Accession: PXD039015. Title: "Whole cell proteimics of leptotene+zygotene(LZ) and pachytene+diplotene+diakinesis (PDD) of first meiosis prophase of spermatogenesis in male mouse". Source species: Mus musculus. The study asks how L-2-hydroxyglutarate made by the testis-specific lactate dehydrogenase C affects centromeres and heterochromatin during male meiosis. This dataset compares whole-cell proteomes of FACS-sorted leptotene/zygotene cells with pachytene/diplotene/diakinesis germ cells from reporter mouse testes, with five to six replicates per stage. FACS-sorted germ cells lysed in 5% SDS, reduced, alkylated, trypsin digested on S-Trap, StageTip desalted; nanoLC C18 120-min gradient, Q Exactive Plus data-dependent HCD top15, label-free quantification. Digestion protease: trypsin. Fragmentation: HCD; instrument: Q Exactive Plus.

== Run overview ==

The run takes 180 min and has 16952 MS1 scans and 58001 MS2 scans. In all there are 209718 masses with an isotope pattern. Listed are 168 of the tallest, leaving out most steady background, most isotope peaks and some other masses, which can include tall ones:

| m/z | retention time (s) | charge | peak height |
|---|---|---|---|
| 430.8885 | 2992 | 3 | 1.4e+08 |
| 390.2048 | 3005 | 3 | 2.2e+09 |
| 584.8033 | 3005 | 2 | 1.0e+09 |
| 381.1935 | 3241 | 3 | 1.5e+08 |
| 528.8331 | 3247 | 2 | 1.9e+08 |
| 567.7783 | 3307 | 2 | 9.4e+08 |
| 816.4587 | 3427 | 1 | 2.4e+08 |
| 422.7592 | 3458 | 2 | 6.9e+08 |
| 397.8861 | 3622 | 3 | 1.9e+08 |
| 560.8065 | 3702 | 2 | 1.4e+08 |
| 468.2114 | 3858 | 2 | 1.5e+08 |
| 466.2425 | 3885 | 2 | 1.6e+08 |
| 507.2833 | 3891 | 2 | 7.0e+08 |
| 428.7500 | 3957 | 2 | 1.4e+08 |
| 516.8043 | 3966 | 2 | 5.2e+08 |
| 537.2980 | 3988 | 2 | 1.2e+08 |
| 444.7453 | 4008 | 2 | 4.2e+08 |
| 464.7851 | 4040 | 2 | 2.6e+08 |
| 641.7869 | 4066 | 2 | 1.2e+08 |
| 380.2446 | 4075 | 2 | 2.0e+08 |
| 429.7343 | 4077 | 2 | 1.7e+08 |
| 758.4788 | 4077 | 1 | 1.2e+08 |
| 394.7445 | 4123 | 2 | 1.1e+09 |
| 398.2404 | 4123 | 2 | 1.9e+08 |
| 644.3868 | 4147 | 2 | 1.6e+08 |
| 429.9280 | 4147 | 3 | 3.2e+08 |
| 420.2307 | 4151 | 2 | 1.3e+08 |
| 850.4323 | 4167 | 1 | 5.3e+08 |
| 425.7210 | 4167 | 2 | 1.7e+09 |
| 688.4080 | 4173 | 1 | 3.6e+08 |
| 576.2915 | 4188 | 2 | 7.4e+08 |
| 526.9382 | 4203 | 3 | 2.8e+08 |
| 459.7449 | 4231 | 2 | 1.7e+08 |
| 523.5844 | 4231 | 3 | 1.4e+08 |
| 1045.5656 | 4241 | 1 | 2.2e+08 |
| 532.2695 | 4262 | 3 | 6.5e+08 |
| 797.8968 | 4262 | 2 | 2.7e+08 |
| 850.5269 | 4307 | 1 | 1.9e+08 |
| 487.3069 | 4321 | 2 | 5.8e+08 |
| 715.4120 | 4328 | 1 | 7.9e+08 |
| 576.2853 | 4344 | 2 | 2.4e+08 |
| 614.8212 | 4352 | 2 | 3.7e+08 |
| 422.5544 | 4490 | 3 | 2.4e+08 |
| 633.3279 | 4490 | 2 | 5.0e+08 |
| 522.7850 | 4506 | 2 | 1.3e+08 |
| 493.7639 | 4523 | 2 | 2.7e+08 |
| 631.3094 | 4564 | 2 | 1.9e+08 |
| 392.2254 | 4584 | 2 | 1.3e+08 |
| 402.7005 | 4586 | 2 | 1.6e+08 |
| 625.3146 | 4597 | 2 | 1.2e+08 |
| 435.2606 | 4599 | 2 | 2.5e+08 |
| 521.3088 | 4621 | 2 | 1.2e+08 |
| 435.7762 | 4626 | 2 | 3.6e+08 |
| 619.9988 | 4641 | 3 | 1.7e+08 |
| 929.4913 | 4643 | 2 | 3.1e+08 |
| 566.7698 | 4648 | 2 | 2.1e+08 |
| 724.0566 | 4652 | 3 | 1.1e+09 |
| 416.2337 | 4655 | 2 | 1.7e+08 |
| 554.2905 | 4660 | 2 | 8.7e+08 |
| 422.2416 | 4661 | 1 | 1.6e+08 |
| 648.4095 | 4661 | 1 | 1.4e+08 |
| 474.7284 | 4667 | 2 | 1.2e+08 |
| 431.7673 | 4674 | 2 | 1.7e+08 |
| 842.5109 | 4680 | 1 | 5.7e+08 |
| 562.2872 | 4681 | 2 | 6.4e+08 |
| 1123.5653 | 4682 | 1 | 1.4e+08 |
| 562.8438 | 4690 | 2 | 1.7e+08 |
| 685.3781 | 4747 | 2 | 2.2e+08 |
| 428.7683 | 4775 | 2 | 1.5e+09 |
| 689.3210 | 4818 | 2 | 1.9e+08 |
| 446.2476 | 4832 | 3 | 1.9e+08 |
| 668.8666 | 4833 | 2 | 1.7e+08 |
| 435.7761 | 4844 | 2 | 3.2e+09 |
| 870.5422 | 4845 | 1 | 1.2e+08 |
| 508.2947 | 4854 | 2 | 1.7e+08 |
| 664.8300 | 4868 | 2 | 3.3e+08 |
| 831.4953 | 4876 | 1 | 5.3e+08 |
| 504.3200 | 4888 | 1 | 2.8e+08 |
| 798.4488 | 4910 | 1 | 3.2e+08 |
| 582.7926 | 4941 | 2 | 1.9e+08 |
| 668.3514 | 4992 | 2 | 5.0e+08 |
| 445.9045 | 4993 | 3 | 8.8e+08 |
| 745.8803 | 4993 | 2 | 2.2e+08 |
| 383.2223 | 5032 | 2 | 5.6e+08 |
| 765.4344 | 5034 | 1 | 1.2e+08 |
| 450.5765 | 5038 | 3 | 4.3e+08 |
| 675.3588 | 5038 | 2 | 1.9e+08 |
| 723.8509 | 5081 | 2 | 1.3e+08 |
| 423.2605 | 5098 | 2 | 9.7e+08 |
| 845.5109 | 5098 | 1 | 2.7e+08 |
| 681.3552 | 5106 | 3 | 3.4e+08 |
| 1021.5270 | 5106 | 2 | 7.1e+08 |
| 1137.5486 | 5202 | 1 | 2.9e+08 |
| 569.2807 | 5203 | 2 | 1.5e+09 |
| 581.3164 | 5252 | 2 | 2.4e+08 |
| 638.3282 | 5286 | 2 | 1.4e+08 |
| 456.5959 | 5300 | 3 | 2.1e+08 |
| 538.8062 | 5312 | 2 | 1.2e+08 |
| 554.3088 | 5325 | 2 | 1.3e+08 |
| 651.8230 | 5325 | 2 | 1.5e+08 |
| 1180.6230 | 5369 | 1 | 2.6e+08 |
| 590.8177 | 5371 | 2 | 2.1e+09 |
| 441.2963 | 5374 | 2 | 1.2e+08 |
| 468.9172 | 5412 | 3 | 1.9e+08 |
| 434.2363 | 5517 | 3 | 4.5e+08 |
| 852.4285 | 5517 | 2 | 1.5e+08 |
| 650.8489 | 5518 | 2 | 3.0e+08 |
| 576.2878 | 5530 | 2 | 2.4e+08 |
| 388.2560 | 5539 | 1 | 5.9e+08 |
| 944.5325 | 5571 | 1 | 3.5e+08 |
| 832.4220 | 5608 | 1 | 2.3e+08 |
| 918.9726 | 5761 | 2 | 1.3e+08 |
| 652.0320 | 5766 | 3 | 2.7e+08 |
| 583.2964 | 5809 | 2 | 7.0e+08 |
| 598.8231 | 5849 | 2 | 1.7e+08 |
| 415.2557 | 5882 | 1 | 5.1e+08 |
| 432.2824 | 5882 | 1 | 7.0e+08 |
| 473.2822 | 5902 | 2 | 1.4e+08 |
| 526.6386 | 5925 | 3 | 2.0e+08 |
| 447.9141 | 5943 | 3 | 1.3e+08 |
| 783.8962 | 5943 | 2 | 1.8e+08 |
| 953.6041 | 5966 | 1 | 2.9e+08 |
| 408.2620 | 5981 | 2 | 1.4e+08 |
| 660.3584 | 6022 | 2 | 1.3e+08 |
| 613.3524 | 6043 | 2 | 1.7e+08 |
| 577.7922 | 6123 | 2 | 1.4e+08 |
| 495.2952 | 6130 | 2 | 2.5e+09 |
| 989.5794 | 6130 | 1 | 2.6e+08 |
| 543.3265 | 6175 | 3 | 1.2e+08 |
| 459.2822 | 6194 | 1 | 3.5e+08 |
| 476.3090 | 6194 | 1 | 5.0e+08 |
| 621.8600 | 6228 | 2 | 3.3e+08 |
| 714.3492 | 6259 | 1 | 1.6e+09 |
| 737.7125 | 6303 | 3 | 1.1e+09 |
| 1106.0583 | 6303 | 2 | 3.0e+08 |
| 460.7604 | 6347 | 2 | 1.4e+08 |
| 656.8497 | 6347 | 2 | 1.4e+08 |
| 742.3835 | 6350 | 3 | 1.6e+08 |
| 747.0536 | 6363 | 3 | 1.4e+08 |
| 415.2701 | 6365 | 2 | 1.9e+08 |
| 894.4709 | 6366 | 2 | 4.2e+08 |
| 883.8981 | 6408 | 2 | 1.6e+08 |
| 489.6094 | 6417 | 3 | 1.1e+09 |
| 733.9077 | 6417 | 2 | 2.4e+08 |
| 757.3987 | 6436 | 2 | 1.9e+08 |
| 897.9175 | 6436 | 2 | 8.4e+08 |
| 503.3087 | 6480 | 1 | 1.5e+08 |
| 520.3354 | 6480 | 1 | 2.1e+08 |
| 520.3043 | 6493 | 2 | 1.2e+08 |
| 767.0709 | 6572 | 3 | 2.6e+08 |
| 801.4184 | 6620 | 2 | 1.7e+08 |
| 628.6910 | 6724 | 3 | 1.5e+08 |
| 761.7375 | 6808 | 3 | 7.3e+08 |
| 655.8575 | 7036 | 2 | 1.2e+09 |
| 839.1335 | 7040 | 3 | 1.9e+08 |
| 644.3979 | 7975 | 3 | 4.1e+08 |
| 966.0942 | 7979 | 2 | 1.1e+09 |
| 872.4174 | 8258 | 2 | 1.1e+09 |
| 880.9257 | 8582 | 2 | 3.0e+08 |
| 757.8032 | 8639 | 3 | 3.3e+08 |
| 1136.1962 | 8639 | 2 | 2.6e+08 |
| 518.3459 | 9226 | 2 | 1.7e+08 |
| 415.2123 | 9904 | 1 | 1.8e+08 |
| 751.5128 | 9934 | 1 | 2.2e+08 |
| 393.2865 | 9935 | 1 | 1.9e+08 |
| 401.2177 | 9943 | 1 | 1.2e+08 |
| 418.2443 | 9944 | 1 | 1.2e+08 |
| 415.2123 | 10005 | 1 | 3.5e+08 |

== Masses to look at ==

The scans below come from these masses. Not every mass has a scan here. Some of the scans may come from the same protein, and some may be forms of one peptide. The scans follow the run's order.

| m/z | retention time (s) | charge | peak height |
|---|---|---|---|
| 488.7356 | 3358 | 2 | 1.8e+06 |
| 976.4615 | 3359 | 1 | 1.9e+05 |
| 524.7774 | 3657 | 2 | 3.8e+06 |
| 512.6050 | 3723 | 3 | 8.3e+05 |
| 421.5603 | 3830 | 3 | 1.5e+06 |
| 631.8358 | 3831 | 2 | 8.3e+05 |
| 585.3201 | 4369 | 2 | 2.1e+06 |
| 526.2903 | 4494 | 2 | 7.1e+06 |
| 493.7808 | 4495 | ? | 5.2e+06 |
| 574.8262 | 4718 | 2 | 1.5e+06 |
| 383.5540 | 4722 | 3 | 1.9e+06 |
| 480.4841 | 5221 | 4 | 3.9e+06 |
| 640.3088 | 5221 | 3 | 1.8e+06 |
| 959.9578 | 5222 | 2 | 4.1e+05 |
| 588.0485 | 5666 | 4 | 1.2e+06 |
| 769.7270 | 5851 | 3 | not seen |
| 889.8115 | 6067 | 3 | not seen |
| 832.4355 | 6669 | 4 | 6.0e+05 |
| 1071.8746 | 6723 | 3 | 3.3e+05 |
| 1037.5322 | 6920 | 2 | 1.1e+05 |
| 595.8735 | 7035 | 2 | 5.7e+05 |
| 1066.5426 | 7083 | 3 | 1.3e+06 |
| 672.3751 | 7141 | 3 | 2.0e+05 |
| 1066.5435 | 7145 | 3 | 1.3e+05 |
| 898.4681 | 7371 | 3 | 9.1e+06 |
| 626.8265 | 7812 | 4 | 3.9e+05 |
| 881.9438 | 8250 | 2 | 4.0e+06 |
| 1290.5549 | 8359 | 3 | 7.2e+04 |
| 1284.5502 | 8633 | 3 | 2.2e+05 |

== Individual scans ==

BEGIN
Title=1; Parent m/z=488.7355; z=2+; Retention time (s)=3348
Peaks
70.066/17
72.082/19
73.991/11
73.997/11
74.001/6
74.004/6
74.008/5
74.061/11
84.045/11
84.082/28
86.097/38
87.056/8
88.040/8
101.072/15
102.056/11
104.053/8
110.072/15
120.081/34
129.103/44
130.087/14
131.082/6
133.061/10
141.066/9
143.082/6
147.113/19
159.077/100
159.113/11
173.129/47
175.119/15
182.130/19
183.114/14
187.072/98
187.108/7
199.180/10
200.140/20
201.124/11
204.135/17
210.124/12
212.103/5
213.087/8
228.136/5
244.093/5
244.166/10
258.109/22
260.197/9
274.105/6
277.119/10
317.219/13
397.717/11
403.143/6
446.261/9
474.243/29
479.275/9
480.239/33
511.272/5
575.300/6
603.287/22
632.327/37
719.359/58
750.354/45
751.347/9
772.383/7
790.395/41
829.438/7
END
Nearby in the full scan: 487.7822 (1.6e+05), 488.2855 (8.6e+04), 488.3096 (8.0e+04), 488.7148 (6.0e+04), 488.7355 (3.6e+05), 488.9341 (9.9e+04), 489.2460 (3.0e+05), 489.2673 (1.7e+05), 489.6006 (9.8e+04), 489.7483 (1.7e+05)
Peaks accounted for:
  147.113 y1
  204.135 y2
  317.219 y3
  446.261 y4
  575.300 y5
  632.327 y6
  719.359 y7
  790.395 y8
  187.072 b2
  258.109 b3
  129.103 y1-H2O
  130.087 y1-NH3
  187.108 y2-NH3
  772.383 y8-H2O
  88.040 a1
  159.077 a2
  143.082 int AA
  274.105 int SGE
  84.045 imm. E-H2O
  84.082 imm. K-NH3
  86.097 imm. L/I
  102.056 imm. E
Interpretation: DAASGEEIGK (prob. 0.99)
Protein: Thimet oligopeptidase (Thop1, Q8C1A5)

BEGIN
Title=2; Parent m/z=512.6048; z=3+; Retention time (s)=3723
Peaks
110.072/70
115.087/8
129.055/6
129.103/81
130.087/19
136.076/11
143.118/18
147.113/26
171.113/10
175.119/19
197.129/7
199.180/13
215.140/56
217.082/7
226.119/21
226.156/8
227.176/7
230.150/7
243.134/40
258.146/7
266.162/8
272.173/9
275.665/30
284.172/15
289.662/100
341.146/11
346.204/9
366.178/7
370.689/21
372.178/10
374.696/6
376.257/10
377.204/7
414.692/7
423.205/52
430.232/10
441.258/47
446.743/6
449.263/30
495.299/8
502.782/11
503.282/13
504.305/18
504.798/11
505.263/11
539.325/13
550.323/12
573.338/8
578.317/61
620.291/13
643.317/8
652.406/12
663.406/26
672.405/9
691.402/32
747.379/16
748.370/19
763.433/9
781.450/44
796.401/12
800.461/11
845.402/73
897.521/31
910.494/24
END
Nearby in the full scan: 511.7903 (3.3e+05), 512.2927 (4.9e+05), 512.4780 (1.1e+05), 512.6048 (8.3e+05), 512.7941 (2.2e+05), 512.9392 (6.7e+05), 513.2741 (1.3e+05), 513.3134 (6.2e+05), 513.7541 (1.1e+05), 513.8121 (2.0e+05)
Peaks accounted for:
  147.113 y1
  505.263 y4
  620.291 y5
  845.402 y7
  423.205 y7²⁺
  441.258 b4
  578.317 b5
  289.662 b5²⁺
  691.402 b6
  346.204 b6²⁺
  129.103 y1-H2O
  130.087 y1-NH3
  258.146 y2-H2O
  414.692 y7-NH3²⁺
  550.323 a5
  663.406 a6
  341.146 int PQD
  110.072 imm. H
Interpretation: RNGLHLPQDTQEK (prob. 0.99)
Protein: Thimet oligopeptidase (Thop1, Q8C1A5)

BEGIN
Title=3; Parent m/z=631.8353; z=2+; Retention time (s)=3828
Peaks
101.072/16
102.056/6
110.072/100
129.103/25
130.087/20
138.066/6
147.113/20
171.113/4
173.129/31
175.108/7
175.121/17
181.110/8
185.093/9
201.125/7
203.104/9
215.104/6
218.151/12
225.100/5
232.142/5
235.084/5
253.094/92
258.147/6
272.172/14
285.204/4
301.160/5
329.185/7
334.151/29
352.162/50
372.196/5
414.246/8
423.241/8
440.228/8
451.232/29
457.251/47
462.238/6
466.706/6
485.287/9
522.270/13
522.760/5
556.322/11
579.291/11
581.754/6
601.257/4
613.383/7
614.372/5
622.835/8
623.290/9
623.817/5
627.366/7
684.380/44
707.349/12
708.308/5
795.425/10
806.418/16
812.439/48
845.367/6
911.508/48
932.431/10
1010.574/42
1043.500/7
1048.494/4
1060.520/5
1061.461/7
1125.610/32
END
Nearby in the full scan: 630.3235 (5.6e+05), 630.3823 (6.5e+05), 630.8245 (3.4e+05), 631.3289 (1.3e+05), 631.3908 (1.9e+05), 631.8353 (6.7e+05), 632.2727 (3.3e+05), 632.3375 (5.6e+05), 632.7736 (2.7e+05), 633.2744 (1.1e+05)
Peaks accounted for:
  175.121 y1
  232.142 y2
  457.251 y4
  556.322 y5
  684.380 y7
  812.439 y8
  911.508 y9
  1010.574 y10
  1125.610 y11
  253.094 b2
  352.162 b3
  451.232 b4
  579.291 b5
  707.349 b7
  806.418 b8
  440.228 y4-NH3
  235.084 b2-H2O
  334.151 b3-H2O
  225.100 a2
  622.835 p-H2O²⁺
  171.113 int AV
  215.104 int DV
  101.072 imm. Q
  110.072 imm. H
Interpretation: HDVVQGAVPQGR (prob. 0.99)
Protein: Small subunit processome component 20 homolog (Utp20, Q5XG71)

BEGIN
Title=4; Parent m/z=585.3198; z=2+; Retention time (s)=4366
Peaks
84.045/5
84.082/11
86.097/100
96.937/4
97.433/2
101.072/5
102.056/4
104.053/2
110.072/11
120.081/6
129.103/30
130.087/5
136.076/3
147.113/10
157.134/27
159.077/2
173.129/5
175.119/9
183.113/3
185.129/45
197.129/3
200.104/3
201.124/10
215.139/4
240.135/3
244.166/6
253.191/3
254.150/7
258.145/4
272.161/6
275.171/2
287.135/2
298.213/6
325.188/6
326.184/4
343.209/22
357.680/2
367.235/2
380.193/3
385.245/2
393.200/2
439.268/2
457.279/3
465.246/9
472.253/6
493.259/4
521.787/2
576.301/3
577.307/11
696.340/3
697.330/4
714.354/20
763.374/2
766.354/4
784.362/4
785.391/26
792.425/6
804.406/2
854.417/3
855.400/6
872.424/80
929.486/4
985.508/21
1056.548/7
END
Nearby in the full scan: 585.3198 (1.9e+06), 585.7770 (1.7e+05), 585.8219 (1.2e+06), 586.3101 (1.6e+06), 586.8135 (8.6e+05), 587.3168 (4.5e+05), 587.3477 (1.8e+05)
Peaks accounted for:
  175.119 y1
  343.209 y3
  472.253 y4
  714.354 y6
  357.680 y6²⁺
  785.391 y7
  393.200 y7²⁺
  872.424 y8
  985.508 y9
  493.259 y9²⁺
  1056.548 y10
  185.129 b2
  298.213 b3
  385.245 b4
  326.184 y3-NH3
  696.340 y6-H2O
  697.330 y6-NH3
  854.417 y8-H2O
  855.400 y8-NH3
  367.235 b4-H2O
  157.134 a2
  159.077 int SA
  173.129 int IS-CO
  183.113 int IS-H2O
  200.104 int AQ
  201.124 int IS
  254.150 int AIS-H2O
  272.161 int AIS
  287.135 int SAQ
  84.045 imm. E-H2O
  86.097 imm. L/I
  101.072 imm. Q
  102.056 imm. E
Interpretation: LAISAQNEPAR (prob. 0.99)
Protein: Small subunit processome component 20 homolog (Utp20, Q5XG71)
Likely also present: EIHEQFLQK, 2+, precursor 586.31. Ions: y1 147.113, y2 275.171, b3 380.193, b6 784.362, y6 792.425, y7 929.486

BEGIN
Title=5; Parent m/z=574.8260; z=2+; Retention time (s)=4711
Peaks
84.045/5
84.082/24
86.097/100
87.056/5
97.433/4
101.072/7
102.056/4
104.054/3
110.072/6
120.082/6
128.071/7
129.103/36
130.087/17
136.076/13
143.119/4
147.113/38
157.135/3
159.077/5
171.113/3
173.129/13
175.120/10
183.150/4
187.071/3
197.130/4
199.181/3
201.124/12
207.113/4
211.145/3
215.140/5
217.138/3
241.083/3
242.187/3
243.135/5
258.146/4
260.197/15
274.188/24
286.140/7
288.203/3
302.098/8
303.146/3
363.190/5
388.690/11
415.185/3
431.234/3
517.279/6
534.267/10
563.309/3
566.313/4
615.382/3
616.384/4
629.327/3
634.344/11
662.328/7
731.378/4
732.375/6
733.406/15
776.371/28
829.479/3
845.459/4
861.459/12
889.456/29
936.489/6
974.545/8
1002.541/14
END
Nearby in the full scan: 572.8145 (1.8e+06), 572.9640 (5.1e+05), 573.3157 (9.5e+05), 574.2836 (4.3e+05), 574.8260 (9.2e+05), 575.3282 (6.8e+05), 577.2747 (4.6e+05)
Peaks accounted for:
  147.113 y1
  260.197 y2
  615.382 y5
  829.479 y7
  534.267 b4
  662.328 b5
  776.371 b6
  388.690 b6²⁺
  889.456 b7
  1002.541 b8
  129.103 y1-H2O
  130.087 y1-NH3
  242.187 y2-H2O
  303.146 b2-NH3
  861.459 a7
  974.545 a8
  566.313 p-NH3²⁺
  84.045 imm. Q-NH3
  84.082 imm. K-NH3
  86.097 imm. L/I
  87.056 imm. N
  101.072 imm. Q
  136.076 imm. Y
Interpretation: YRVDQNLLK (prob. 0.99)
Protein: Thimet oligopeptidase (Thop1, Q8C1A5)

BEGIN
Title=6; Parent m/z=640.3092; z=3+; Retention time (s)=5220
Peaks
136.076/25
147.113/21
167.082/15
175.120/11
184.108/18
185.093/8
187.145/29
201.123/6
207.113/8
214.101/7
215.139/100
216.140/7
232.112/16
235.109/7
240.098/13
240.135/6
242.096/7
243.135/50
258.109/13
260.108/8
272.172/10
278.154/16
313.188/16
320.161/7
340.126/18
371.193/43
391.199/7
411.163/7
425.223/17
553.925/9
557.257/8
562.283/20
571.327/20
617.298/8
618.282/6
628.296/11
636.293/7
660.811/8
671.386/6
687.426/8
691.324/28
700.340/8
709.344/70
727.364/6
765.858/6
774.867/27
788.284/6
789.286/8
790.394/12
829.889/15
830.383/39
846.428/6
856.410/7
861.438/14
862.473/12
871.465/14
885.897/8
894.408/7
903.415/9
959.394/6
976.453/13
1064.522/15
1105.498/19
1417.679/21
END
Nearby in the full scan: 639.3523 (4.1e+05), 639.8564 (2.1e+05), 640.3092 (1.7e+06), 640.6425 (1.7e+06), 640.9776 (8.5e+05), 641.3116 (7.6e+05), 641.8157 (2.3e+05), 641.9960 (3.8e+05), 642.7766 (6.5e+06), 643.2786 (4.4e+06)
Peaks accounted for:
  147.113 y1
  278.154 y2
  425.223 y3
  562.283 y4
  691.324 y5
  790.394 y6
  861.438 y7
  976.453 y8
  1105.498 y9
  617.298 y10²⁺
  660.811 y11²⁺
  1417.679 y12
  709.344 y12²⁺
  774.867 y13²⁺
  903.415 y15²⁺
  243.135 b2
  371.193 b3
  700.340 y12-H2O²⁺
  765.858 y13-H2O²⁺
  829.889 y14-H2O²⁺
  830.383 y14-NH3²⁺
  894.408 y15-H2O²⁺
  215.139 a2
  167.082 int PS-H2O
  185.093 int PS
  232.112 int QM-CO
  240.098 int EQ-H2O
  258.109 int EQ
  260.108 int QM
  313.188 int PSK
  557.257 int PSKED
  628.296 int PSKEDA
Interpretation: LEQMPSKEDAVEHFMK (prob. 0.99)
Protein: Poly [ADP-ribose] polymerase (Parp1, Q921K2)

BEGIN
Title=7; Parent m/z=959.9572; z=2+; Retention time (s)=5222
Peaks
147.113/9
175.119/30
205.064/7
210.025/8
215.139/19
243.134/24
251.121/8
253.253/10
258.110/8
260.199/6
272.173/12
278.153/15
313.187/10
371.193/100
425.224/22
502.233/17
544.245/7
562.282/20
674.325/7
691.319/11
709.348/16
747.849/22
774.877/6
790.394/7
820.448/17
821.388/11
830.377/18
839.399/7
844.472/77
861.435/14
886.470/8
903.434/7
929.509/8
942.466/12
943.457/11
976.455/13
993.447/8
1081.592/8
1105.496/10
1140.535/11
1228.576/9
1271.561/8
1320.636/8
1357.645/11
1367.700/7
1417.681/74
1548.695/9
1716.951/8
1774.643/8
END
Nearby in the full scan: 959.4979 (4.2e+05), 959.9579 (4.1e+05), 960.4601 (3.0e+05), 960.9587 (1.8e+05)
The same neutral mass as scan 6, at another charge and at about the same time. Shared peaks include that scan's y5, y6, y7, y8, y9, y12, y12²⁺ and y13²⁺.
Peaks accounted for:
  147.113 y1
  278.153 y2
  425.224 y3
  562.282 y4
  691.319 y5
  790.394 y6
  861.435 y7
  976.455 y8
  1105.496 y9
  1320.636 y11
  1417.681 y12
  709.348 y12²⁺
  1548.695 y13
  774.877 y13²⁺
  243.134 b2
  371.193 b3
  502.233 b4
  943.457 b8
  1228.576 b11
  1357.645 b12
  747.849 b13²⁺
  821.388 b14²⁺
  544.245 y9-H2O²⁺
  830.377 y14-NH3²⁺
  215.139 a2
  258.110 int EQ
  313.187 int PSK
Interpretation: LEQMPSKEDAVEHFMK (prob. 0.99)
Protein: Poly [ADP-ribose] polymerase (Parp1, Q921K2)

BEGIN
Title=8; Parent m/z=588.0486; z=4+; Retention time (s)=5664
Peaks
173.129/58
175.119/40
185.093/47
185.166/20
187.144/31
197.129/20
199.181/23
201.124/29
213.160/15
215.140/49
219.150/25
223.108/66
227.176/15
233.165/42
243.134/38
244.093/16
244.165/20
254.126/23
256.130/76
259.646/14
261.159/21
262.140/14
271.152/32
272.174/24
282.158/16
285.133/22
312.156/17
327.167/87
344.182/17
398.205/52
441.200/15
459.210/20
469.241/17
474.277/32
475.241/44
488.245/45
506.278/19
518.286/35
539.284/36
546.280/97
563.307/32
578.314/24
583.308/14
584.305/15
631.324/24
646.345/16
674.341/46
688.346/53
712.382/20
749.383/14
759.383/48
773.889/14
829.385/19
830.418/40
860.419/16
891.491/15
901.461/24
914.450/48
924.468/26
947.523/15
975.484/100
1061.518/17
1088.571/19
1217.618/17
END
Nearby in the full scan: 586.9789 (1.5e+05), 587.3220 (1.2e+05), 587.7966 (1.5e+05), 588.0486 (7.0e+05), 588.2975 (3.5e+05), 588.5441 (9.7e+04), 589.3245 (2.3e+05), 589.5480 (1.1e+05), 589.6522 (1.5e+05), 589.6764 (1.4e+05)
Peaks accounted for:
  262.140 y2
  749.383 y6
  975.484 y8
  488.245 y8²⁺
  1088.571 y9
  1217.618 y10
  773.889 y13²⁺
  271.152 b2
  475.241 b4
  546.280 b5
  674.341 b6
  459.210 b8²⁺
  860.419 y7-H2O
  254.126 b2-NH3
  518.286 a5
  646.345 a6
  344.182 int TIE
  583.308 int PEKDL
Interpretation: NRFGAQQDTIEIPEKDLMDK isolated at M+1 (prob. 0.99)
Protein: DNA replication licensing factor MCM2 (Mcm2, P97310)

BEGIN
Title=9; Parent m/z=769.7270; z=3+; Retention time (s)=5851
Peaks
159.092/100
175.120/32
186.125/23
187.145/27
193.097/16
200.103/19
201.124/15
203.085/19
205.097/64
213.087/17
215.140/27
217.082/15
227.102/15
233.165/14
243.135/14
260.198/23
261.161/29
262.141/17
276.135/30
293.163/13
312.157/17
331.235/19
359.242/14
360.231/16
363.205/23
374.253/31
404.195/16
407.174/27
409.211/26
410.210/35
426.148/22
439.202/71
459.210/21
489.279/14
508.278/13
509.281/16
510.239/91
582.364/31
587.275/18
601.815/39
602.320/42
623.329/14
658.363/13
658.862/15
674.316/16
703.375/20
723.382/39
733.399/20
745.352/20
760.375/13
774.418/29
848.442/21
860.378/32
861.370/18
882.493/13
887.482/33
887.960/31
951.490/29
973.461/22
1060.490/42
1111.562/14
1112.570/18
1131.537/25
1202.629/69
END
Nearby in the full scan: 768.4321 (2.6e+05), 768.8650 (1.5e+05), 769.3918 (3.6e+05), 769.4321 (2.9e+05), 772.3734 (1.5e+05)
Peaks accounted for:
  175.120 y1
  374.253 y3
  489.279 y4
  733.399 y6
  848.442 y7
  1202.629 y10
  601.815 y10²⁺
  658.363 y11²⁺
  951.490 y16²⁺
  205.097 b2
  276.135 b3
  404.195 b4
  459.210 int DTIE
  602.320 y10²⁺+i
  658.862 y11²⁺+i
Interpretation: FGAQQDTIEIPEKDLMDKAR isolated at M+2 (prob. 0.99)
Protein: DNA replication licensing factor MCM2 (Mcm2, P97310)

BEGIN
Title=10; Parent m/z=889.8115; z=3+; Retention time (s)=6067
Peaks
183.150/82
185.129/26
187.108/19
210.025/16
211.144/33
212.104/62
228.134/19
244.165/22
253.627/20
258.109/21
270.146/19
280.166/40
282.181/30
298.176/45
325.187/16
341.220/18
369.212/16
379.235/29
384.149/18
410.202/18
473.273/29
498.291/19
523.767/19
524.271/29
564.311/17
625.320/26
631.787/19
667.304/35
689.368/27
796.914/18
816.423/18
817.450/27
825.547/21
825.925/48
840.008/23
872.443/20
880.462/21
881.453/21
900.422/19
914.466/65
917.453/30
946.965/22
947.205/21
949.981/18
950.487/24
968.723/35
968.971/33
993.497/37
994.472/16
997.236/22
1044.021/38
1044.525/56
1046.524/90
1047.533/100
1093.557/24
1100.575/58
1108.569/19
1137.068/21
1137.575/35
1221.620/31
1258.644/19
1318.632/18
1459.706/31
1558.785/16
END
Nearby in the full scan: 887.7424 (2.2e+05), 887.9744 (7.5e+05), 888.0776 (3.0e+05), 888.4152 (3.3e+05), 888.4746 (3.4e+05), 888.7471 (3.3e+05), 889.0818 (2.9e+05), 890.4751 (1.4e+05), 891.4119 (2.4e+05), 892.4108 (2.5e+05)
Peaks accounted for:
  689.368 y6
  817.450 y7
  1100.575 y10
  1258.644 y12
  1459.706 y14
  1558.785 y15
  914.466 y18²⁺
  949.981 y19²⁺
  993.497 y20²⁺
  1044.021 y21²⁺
  1093.557 y22²⁺
  1137.068 y23²⁺
  185.129 b2
  282.181 b3
  270.146 int APT
  280.166 int PLS-H2O
  298.176 int PLS
  369.212 int PTAV
  498.291 int PLSVT
  950.487 y19²⁺+i
  1044.525 y21²⁺+i
  1137.575 y23²⁺+i
Interpretation: ALPLSVTSAPTAVNSSAPADKPLSNMK (prob. 0.99)
Protein: Poly [ADP-ribose] polymerase (Parp1, Q921K2)

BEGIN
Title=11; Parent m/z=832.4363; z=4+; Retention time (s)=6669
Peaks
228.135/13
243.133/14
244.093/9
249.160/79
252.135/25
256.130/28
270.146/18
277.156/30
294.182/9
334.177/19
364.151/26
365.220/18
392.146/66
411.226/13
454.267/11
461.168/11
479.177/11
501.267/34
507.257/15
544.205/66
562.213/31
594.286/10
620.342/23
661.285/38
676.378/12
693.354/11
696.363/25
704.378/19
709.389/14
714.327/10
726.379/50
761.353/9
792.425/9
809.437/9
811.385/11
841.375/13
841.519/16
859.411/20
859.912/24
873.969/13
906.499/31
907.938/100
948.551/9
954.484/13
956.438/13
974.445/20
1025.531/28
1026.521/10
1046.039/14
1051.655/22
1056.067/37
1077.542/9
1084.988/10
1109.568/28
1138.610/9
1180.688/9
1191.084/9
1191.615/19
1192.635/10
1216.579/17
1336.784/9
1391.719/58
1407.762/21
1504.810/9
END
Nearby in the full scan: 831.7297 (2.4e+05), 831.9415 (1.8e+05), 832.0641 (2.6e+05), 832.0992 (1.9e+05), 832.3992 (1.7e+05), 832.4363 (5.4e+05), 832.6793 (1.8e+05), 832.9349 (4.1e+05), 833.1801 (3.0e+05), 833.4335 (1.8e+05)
Peaks accounted for:
  841.519 y7
  1051.655 y9
  1180.688 y10
  1336.784 y12
  906.499 y16²⁺
  1056.067 y19²⁺
  704.378 y19³⁺
  974.445 b10
  1216.579 b12
  956.438 b10-H2O
  1109.568 p³⁺
Interpretation: KDEGLTN(+0.98)GGTLEPAMPNTYGVEPLPQEVLKK (prob. 0.45)
Protein: DNA replication licensing factor MCM2 (Mcm2, P97310), if the peptide is right

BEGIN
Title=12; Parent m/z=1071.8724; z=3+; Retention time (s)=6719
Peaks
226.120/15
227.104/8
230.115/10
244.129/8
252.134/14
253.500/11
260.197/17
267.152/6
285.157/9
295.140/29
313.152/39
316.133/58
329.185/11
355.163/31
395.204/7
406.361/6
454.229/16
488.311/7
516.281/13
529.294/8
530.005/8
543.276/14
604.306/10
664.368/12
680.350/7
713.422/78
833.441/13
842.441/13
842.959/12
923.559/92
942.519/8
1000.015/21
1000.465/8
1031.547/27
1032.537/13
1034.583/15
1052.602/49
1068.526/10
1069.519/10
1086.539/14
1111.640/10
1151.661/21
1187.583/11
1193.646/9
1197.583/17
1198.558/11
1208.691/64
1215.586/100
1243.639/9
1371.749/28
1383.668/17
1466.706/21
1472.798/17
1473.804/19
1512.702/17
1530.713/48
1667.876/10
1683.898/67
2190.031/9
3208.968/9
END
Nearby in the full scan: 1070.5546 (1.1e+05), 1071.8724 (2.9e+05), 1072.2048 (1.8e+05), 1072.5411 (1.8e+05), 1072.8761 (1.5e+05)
Peaks accounted for:
  260.197 y2
  488.311 y4
  713.422 y6
  923.559 y8
  1052.602 y9
  1151.661 y10
  1208.691 y11
  1371.749 y12
  1472.798 y13
  1683.898 y15
  842.441 y15²⁺
  1000.015 y18²⁺
  244.129 b2
  543.276 b5
  1086.539 b11
  1215.586 b12
  1383.668 b14
  1530.713 b15
  1034.583 y9-H2O
  833.441 y15-H2O²⁺
  226.120 b2-H2O
  227.104 b2-NH3
  355.163 b3-H2O
  1068.526 b11-H2O
  1069.519 b11-NH3
  1197.583 b12-H2O
  1198.558 b12-NH3
  1466.706 b15-CH4SO
  1512.702 b15-H2O
  1187.583 a12
  295.140 int PNT-H2O
  313.152 int PNT
  316.133 int PAM(+15.99)
  329.185 int LTN
  454.229 int PQEV
  664.368 int PLPQEV
  1473.804 y13+i
Interpretation: KDEGLTNGGTLEPAM(+15.99)PNTYGVEPLPQEVLK (prob. 0.99)
Protein: DNA replication licensing factor MCM2 (Mcm2, P97310)

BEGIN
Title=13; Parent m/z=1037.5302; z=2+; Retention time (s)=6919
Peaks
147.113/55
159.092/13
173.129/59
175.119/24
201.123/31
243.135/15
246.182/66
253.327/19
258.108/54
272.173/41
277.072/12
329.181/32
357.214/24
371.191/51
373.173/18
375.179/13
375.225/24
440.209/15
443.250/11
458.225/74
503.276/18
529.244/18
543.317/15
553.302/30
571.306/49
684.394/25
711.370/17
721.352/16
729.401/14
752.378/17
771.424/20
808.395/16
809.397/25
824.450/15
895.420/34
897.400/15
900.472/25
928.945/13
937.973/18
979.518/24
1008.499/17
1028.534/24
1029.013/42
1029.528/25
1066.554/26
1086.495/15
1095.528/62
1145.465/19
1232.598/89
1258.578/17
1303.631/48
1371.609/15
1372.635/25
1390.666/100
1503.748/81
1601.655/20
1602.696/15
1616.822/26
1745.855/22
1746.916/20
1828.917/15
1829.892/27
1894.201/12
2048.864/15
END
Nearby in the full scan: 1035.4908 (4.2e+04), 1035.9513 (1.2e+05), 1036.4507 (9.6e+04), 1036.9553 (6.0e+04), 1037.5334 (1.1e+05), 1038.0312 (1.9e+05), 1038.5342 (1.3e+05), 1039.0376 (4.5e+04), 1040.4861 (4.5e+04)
Peaks accounted for:
  147.113 y1
  246.182 y2
  375.225 y3
  503.276 y5
  721.352 y6
  808.395 y7
  895.420 y8
  1008.499 y9
  1095.528 y10
  1232.598 y11
  1303.631 y12
  1390.666 y13
  1503.748 y14
  752.378 y14²⁺
  1616.822 y15
  1745.855 y16
  201.123 b2
  329.181 b3
  458.225 b4
  571.306 b5
  684.394 b6
  771.424 b7
  979.518 b9
  1066.554 b10
  357.214 y3-H2O
  1372.635 y13-H2O
  928.945 y17-NH3²⁺
  440.209 b4-H2O
  553.302 b5-H2O
  824.450 b8-H2O
  173.129 a2
  543.317 a5
  1028.534 p-H2O²⁺
  1029.013 p-NH3²⁺
  243.135 int EL
  258.108 int QE
  371.191 int LQE
  443.250 int ELLS
  159.092 imm. W
Interpretation: SLQELLSAHSLSSW(+31.99)GAEVK (prob. 0.90)
Protein: Poly [ADP-ribose] polymerase (Parp1, Q921K2)

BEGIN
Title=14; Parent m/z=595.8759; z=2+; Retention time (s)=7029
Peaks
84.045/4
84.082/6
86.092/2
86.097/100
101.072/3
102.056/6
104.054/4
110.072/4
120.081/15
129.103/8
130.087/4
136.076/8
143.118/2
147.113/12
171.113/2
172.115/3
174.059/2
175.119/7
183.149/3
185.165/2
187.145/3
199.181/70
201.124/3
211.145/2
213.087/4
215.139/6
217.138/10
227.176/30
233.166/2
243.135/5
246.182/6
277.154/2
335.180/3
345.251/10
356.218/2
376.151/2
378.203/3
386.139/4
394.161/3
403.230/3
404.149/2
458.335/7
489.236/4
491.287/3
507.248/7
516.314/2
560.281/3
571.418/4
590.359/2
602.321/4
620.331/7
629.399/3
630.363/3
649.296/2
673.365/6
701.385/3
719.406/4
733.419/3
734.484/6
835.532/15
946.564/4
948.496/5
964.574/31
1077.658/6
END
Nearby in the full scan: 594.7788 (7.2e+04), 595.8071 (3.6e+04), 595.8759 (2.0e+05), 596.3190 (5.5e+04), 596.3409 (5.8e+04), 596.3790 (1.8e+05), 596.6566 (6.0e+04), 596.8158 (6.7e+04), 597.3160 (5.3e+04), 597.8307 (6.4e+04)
Peaks accounted for:
  147.113 y1
  246.182 y2
  345.251 y3
  458.335 y4
  571.418 y5
  734.484 y6
  835.532 y7
  964.574 y8
  1077.658 y9
  227.176 b2
  356.218 b3
  620.331 b5
  733.419 b6
  129.103 y1-H2O
  130.087 y1-NH3
  946.564 y8-H2O
  602.321 b5-H2O
  199.181 a2
  215.139 int LE-CO
  243.135 int LE
  277.154 int YL
  376.151 int ETY-H2O
  378.203 int TYL
  394.161 int ETY
  491.287 int TYLI
  507.248 int LETY
  84.045 imm. E-H2O
  84.082 imm. K-NH3
  86.097 imm. L/I
  102.056 imm. E
  136.076 imm. Y
Interpretation: LLETYLIVVK (prob. 0.99)
Protein: Small subunit processome component 20 homolog (Utp20, Q5XG71)

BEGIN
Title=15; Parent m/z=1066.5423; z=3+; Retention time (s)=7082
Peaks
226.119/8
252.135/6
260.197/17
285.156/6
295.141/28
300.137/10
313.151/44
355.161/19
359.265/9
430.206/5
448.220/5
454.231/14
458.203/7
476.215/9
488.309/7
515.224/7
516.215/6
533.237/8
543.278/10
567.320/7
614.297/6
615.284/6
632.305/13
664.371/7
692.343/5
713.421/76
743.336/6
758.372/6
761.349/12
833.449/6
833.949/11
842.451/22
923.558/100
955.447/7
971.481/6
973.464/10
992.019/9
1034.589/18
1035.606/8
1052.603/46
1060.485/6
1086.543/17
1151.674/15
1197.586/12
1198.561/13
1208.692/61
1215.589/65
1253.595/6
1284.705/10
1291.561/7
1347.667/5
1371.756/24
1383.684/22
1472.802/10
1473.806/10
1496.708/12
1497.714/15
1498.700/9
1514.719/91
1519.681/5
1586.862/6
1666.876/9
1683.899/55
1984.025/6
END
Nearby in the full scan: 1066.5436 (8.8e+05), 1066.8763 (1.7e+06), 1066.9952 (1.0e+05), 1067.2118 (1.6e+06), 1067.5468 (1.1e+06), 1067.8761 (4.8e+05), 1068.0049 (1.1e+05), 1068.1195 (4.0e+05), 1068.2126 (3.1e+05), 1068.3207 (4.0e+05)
Relative to scan 12, the neutral mass is about 15.99 Da lighter. Recurring here: that scan's y8, y9, y10, y11, y12, y13, y15 and y15²⁺. Moved by the same mass, divided by the ion's charge: that scan's b15 to 1514.719, y18²⁺ to 992.019.
Peaks accounted for:
  260.197 y2
  359.265 y3
  488.309 y4
  713.421 y6
  923.558 y8
  1052.603 y9
  1151.674 y10
  1208.692 y11
  1371.756 y12
  1472.802 y13
  1683.899 y15
  842.451 y15²⁺
  992.019 y18²⁺
  543.278 b5
  758.372 b7
  973.464 b10
  1086.543 b11
  1215.589 b12
  1383.684 b14
  692.343 b14²⁺
  1514.719 b15
  1034.589 y9-H2O
  1666.876 y15-NH3
  833.449 y15-H2O²⁺
  226.119 b2-H2O
  355.161 b3-H2O
  955.447 b10-H2O
  1197.586 b12-H2O
  1198.561 b12-NH3
  1496.708 b15-H2O
  295.141 int PNT-H2O
  300.137 int PAM
  313.151 int PNT
  454.231 int PQEV
  476.215 int PNTY
  533.237 int PNTYG
  632.305 int PNTYGV
  664.371 int PLPQEV
  833.949 y15-H2O²⁺+i
  1473.806 y13+i
  1497.714 b15-H2O+i
Interpretation: KDEGLTNGGTLEPAMPNTYGVEPLPQEVLK (prob. 0.99)
Protein: DNA replication licensing factor MCM2 (Mcm2, P97310)

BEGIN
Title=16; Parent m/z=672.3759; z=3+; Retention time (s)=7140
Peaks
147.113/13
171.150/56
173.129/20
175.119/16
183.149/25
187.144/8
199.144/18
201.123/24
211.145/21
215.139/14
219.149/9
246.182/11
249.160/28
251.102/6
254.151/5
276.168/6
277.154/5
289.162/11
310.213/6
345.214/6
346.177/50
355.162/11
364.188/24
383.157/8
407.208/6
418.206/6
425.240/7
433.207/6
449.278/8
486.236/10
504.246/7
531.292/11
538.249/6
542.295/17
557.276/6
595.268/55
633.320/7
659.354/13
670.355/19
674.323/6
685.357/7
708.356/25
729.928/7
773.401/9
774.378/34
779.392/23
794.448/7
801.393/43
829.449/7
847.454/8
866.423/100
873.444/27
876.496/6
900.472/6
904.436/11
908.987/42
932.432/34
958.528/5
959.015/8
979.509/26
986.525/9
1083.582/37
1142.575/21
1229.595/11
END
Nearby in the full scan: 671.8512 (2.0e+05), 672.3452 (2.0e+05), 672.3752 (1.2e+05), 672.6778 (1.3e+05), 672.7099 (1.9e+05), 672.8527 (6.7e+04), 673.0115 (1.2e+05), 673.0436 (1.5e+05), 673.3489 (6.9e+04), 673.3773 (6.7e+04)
Peaks accounted for:
  147.113 y1
  246.182 y2
  876.496 y8
  729.928 y13²⁺
  794.448 y14²⁺
  908.987 y16²⁺
  958.528 y17²⁺
  199.144 b2
  900.472 y16-NH3²⁺
  866.423 b8-H2O
  171.150 a2
  310.213 int VPL
Interpretation: VVNDEEVVRVPLAFAMVK (prob. 0.90)
Protein: Small subunit processome component 20 homolog (Utp20, Q5XG71)

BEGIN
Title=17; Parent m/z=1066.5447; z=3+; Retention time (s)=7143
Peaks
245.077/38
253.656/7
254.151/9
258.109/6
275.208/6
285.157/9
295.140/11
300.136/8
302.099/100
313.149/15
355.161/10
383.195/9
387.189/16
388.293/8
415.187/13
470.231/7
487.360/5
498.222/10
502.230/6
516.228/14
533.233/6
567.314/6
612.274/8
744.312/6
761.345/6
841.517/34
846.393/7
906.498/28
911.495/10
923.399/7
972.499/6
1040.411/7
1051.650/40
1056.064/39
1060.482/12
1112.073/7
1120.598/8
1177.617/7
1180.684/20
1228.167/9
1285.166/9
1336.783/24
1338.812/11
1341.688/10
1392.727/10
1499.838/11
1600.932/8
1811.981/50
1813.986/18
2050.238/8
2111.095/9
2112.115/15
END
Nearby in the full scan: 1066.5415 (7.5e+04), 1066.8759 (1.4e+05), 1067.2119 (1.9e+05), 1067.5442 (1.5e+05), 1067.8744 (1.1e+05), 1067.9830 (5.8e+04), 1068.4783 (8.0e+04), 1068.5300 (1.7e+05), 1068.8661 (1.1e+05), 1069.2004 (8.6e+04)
Peaks accounted for:
  275.208 y2
  388.293 y3
  487.360 y4
  841.517 y7
  1051.650 y9
  1180.684 y10
  1336.783 y12
  1499.838 y13
  1811.981 y16
  906.498 y16²⁺
  2111.095 y19
  1056.064 y19²⁺
  1120.598 y20²⁺
  1341.688 y25²⁺
  245.077 b2
  302.099 b3
  415.187 b4
  516.228 b5
  744.312 b8
  1112.073 y20-NH3²⁺
  498.222 b5-H2O
  612.274 b6-H2O
  387.189 a4
  258.109 int QE
  295.140 int PNT-H2O
  300.136 int PAM
  313.149 int PNT
  355.161 int PQE
  383.195 int GVEP
  533.233 int PNTYG
  567.314 int PQEVL
  2112.115 y19+i
Interpretation: DEGLTNGGTLEPAMPNTYGVEPLPQEVLKK (prob. 0.99)
Protein: DNA replication licensing factor MCM2 (Mcm2, P97310)

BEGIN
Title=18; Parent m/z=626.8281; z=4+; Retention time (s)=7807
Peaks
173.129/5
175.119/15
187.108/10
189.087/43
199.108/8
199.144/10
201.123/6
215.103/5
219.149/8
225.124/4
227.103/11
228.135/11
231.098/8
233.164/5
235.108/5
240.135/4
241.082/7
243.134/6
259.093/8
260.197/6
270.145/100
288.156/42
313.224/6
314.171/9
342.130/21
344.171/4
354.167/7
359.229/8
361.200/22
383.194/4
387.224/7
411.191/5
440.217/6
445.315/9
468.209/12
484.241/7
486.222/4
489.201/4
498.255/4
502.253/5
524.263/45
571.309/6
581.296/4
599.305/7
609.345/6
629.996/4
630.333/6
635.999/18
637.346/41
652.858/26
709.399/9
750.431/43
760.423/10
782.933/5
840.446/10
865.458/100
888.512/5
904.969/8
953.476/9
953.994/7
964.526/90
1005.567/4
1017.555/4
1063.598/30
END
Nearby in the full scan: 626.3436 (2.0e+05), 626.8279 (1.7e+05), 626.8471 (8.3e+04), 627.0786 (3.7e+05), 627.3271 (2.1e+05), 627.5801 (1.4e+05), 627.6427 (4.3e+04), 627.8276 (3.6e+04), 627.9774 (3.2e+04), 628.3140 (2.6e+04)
Peaks accounted for:
  260.197 y2
  445.315 y4
  760.423 y7
  888.512 y8
  1017.555 y9
  609.345 y11²⁺
  652.858 y12²⁺
  709.399 y13²⁺
  782.933 y14²⁺
  840.446 y15²⁺
  904.969 y16²⁺
  635.999 y17³⁺
  259.093 b2
  486.222 b5
  599.305 b6
  241.082 b2-H2O
  354.167 b3-H2O
  411.191 b4-H2O
  468.209 b5-H2O
  581.296 b6-H2O
  231.098 a2
  571.309 a6
Interpretation: EELGGLPEDFLSSLEKAEDGKLK (prob. 0.99)
Protein: Thimet oligopeptidase (Thop1, Q8C1A5)
Likely also present: TSVVDLLYWR, 2+, precursor 626.34. Ions: y1 175.119, b2 189.087, b3 288.156, y2 361.200, b4 387.224, b5 502.253, y3 524.263, y4 637.346, y5 750.431, y6 865.458, y7 964.526, y8 1063.598

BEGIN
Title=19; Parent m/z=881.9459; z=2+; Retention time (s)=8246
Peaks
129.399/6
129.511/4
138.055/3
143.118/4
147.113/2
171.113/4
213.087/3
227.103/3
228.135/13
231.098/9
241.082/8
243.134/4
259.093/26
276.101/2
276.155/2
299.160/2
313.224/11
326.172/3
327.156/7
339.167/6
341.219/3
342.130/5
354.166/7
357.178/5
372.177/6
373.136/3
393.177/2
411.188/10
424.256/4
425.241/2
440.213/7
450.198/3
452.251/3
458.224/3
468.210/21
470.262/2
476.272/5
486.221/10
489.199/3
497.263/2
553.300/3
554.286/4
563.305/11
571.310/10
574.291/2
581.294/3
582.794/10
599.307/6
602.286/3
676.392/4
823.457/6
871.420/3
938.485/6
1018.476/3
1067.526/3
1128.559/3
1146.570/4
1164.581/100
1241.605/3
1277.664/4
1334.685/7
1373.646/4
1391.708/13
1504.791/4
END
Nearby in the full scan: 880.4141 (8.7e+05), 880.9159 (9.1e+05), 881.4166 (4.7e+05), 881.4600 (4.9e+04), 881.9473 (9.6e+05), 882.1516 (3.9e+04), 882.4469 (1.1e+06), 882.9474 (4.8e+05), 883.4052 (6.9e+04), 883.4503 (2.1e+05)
Against scan 18, this peptide measures about 741.41 Da lighter. The peaks in common include that scan's b2, b5 and b6. Moved by the same mass: that scan's y9 to 276.155 (y2 here).
Peaks accounted for:
  147.113 y1
  276.155 y2
  476.272 y4
  563.305 y5
  676.392 y6
  823.457 y7
  938.485 y8
  1067.526 y9
  1164.581 y10
  582.794 y10²⁺
  1277.664 y11
  1334.685 y12
  1391.708 y13
  1504.791 y14
  259.093 b2
  372.177 b3
  486.221 b5
  599.307 b6
  1146.570 y10-H2O
  241.082 b2-H2O
  354.166 b3-H2O
  411.188 b4-H2O
  468.210 b5-H2O
  581.294 b6-H2O
  231.098 a2
  458.224 a5
  571.310 a6
  143.118 int LG-CO
  171.113 int LG
  227.103 int PE
  228.135 int LGG
  243.134 int EL
  341.219 int LGGL
  342.130 int PED
  357.178 int ELGG
  489.199 int PEDF
  602.286 int PEDFL
Interpretation: EELGGLPEDFLSSLEK (prob. 0.99)
Protein: Thimet oligopeptidase (Thop1, Q8C1A5)

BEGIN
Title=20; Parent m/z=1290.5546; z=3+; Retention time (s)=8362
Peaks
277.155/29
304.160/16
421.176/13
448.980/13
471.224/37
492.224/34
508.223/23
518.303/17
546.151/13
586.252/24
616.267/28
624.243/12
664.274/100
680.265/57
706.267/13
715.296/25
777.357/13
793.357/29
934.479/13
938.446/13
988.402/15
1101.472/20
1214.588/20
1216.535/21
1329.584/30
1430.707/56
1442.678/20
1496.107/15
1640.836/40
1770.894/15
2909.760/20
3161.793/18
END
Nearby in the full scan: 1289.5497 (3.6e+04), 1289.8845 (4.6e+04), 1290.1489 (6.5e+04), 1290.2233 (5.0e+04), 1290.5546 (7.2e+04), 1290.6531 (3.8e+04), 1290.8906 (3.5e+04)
Peaks accounted for:
  304.160 y2
  492.224 y4
  664.274 y6
  777.357 y7
  1329.584 b12
  1442.678 b13
  471.224 int PPFE
  586.252 int PPFED
  715.296 int PPFEDE
Interpretation: DLPPFEDESEGLLGTEGPM(+15.99)EEEEDGEELIGDGMER isolated at M+3 (prob. 0.50) or DLPPFEDESEGLLGTEGPMEEEEDGEELIGDGM(+15.99)ER isolated at M+3 (prob. 0.05)
The fragments leave the site open.
Protein: DNA replication licensing factor MCM2 (Mcm2, P97310), if the peptide is right

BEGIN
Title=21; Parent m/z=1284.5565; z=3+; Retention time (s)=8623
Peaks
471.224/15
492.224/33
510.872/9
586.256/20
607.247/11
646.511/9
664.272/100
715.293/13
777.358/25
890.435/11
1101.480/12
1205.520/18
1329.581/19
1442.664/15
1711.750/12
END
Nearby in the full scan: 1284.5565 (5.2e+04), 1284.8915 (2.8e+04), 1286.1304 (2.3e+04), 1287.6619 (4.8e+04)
Peaks accounted for:
  492.224 y4
  607.247 y5
  664.272 y6
  777.358 y7
  890.435 y8
  1329.581 b12
  1442.664 b13
  1711.750 b16-H2O
  471.224 int PPFE
  715.293 int PPFEDE
Interpretation: DLPPFEDESEGLLGTEGPMEEEEDGEELIGDGMER isolated at M+1 (prob. 0.60)
Protein: DNA replication licensing factor MCM2 (Mcm2, P97310), if the peptide is right

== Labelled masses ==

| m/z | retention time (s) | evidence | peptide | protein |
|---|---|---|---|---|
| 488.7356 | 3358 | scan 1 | DAASGEEIGK | Thop1 |
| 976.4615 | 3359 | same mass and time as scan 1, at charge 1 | DAASGEEIGK | Thop1 |
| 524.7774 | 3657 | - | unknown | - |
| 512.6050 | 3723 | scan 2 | RNGLHLPQDTQEK | Thop1 |
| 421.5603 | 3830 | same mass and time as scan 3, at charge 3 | HDVVQGAVPQGR | Utp20 |
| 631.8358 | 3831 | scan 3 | HDVVQGAVPQGR | Utp20 |
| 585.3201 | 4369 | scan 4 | LAISAQNEPAR | Utp20 |
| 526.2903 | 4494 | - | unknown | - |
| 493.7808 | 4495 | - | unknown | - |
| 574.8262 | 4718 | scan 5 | YRVDQNLLK | Thop1 |
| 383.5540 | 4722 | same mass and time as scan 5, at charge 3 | YRVDQNLLK | Thop1 |
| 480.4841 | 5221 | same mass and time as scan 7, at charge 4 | LEQMPSKEDAVEHFMK | Parp1 |
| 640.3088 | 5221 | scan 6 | LEQMPSKEDAVEHFMK | Parp1 |
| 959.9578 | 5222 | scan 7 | LEQMPSKEDAVEHFMK | Parp1 |
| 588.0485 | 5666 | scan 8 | NRFGAQQDTIEIPEKDLMDK isolated at M+1 | Mcm2 |
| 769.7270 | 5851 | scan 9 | FGAQQDTIEIPEKDLMDKAR isolated at M+2 | Mcm2 |
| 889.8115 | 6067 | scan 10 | ALPLSVTSAPTAVNSSAPADKPLSNMK | Parp1 |
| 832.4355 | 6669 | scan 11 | KDEGLTN(+0.98)GGTLEPAMPNTYGVEPLPQEVLKK (only a guess) | Mcm2, if the peptide is right |
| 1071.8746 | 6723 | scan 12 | KDEGLTNGGTLEPAM(+15.99)PNTYGVEPLPQEVLK | Mcm2 |
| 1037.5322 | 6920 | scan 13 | SLQELLSAHSLSSW(+31.99)GAEVK | Parp1 |
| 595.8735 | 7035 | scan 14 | LLETYLIVVK | Utp20 |
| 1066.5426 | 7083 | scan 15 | KDEGLTNGGTLEPAMPNTYGVEPLPQEVLK | Mcm2 |
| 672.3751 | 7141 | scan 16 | VVNDEEVVRVPLAFAMVK | Utp20 |
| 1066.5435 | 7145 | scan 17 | DEGLTNGGTLEPAMPNTYGVEPLPQEVLKK | Mcm2 |
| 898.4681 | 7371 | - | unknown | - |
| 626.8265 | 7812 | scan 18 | EELGGLPEDFLSSLEKAEDGKLK | Thop1 |
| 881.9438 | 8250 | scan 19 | EELGGLPEDFLSSLEK | Thop1 |
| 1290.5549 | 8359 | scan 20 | DLPPFEDESEGLLGTEGPM(+15.99)EEEEDGEELIGDGMER isolated at M+3 (uncertain) | Mcm2, if the peptide is right |
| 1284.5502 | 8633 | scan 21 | DLPPFEDESEGLLGTEGPMEEEEDGEELIGDGMER isolated at M+1 (uncertain) | Mcm2, if the peptide is right |

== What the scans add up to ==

- Scans 1, 2, 5, 18 and 19: 5 peptides of Thimet oligopeptidase (Thop1, Q8C1A5). These scans cover residues 151-163, 194-216, 349-357 and 401-410 of its 687 residues.
- Scans 3, 4, 14 and 16: 4 peptides of Small subunit processome component 20 homolog (Utp20, Q5XG71). These scans cover residues 322-331, 704-715, 1812-1829 and 2251-2261 of its 2788 residues.
- Scans 6, 7, 10 and 13: 3 peptides of Poly [ADP-ribose] polymerase (Parp1, Q921K2). These scans cover residues 369-395, 469-487 and 601-616 of its 1014 residues.
- Scans 8, 9, 12, 15 and 17: 4 peptides of DNA replication licensing factor MCM2 (Mcm2, P97310). These scans cover residues 692-722 and 849-870 of its 904 residues. Scans 11, 20 and 21 may belong here too.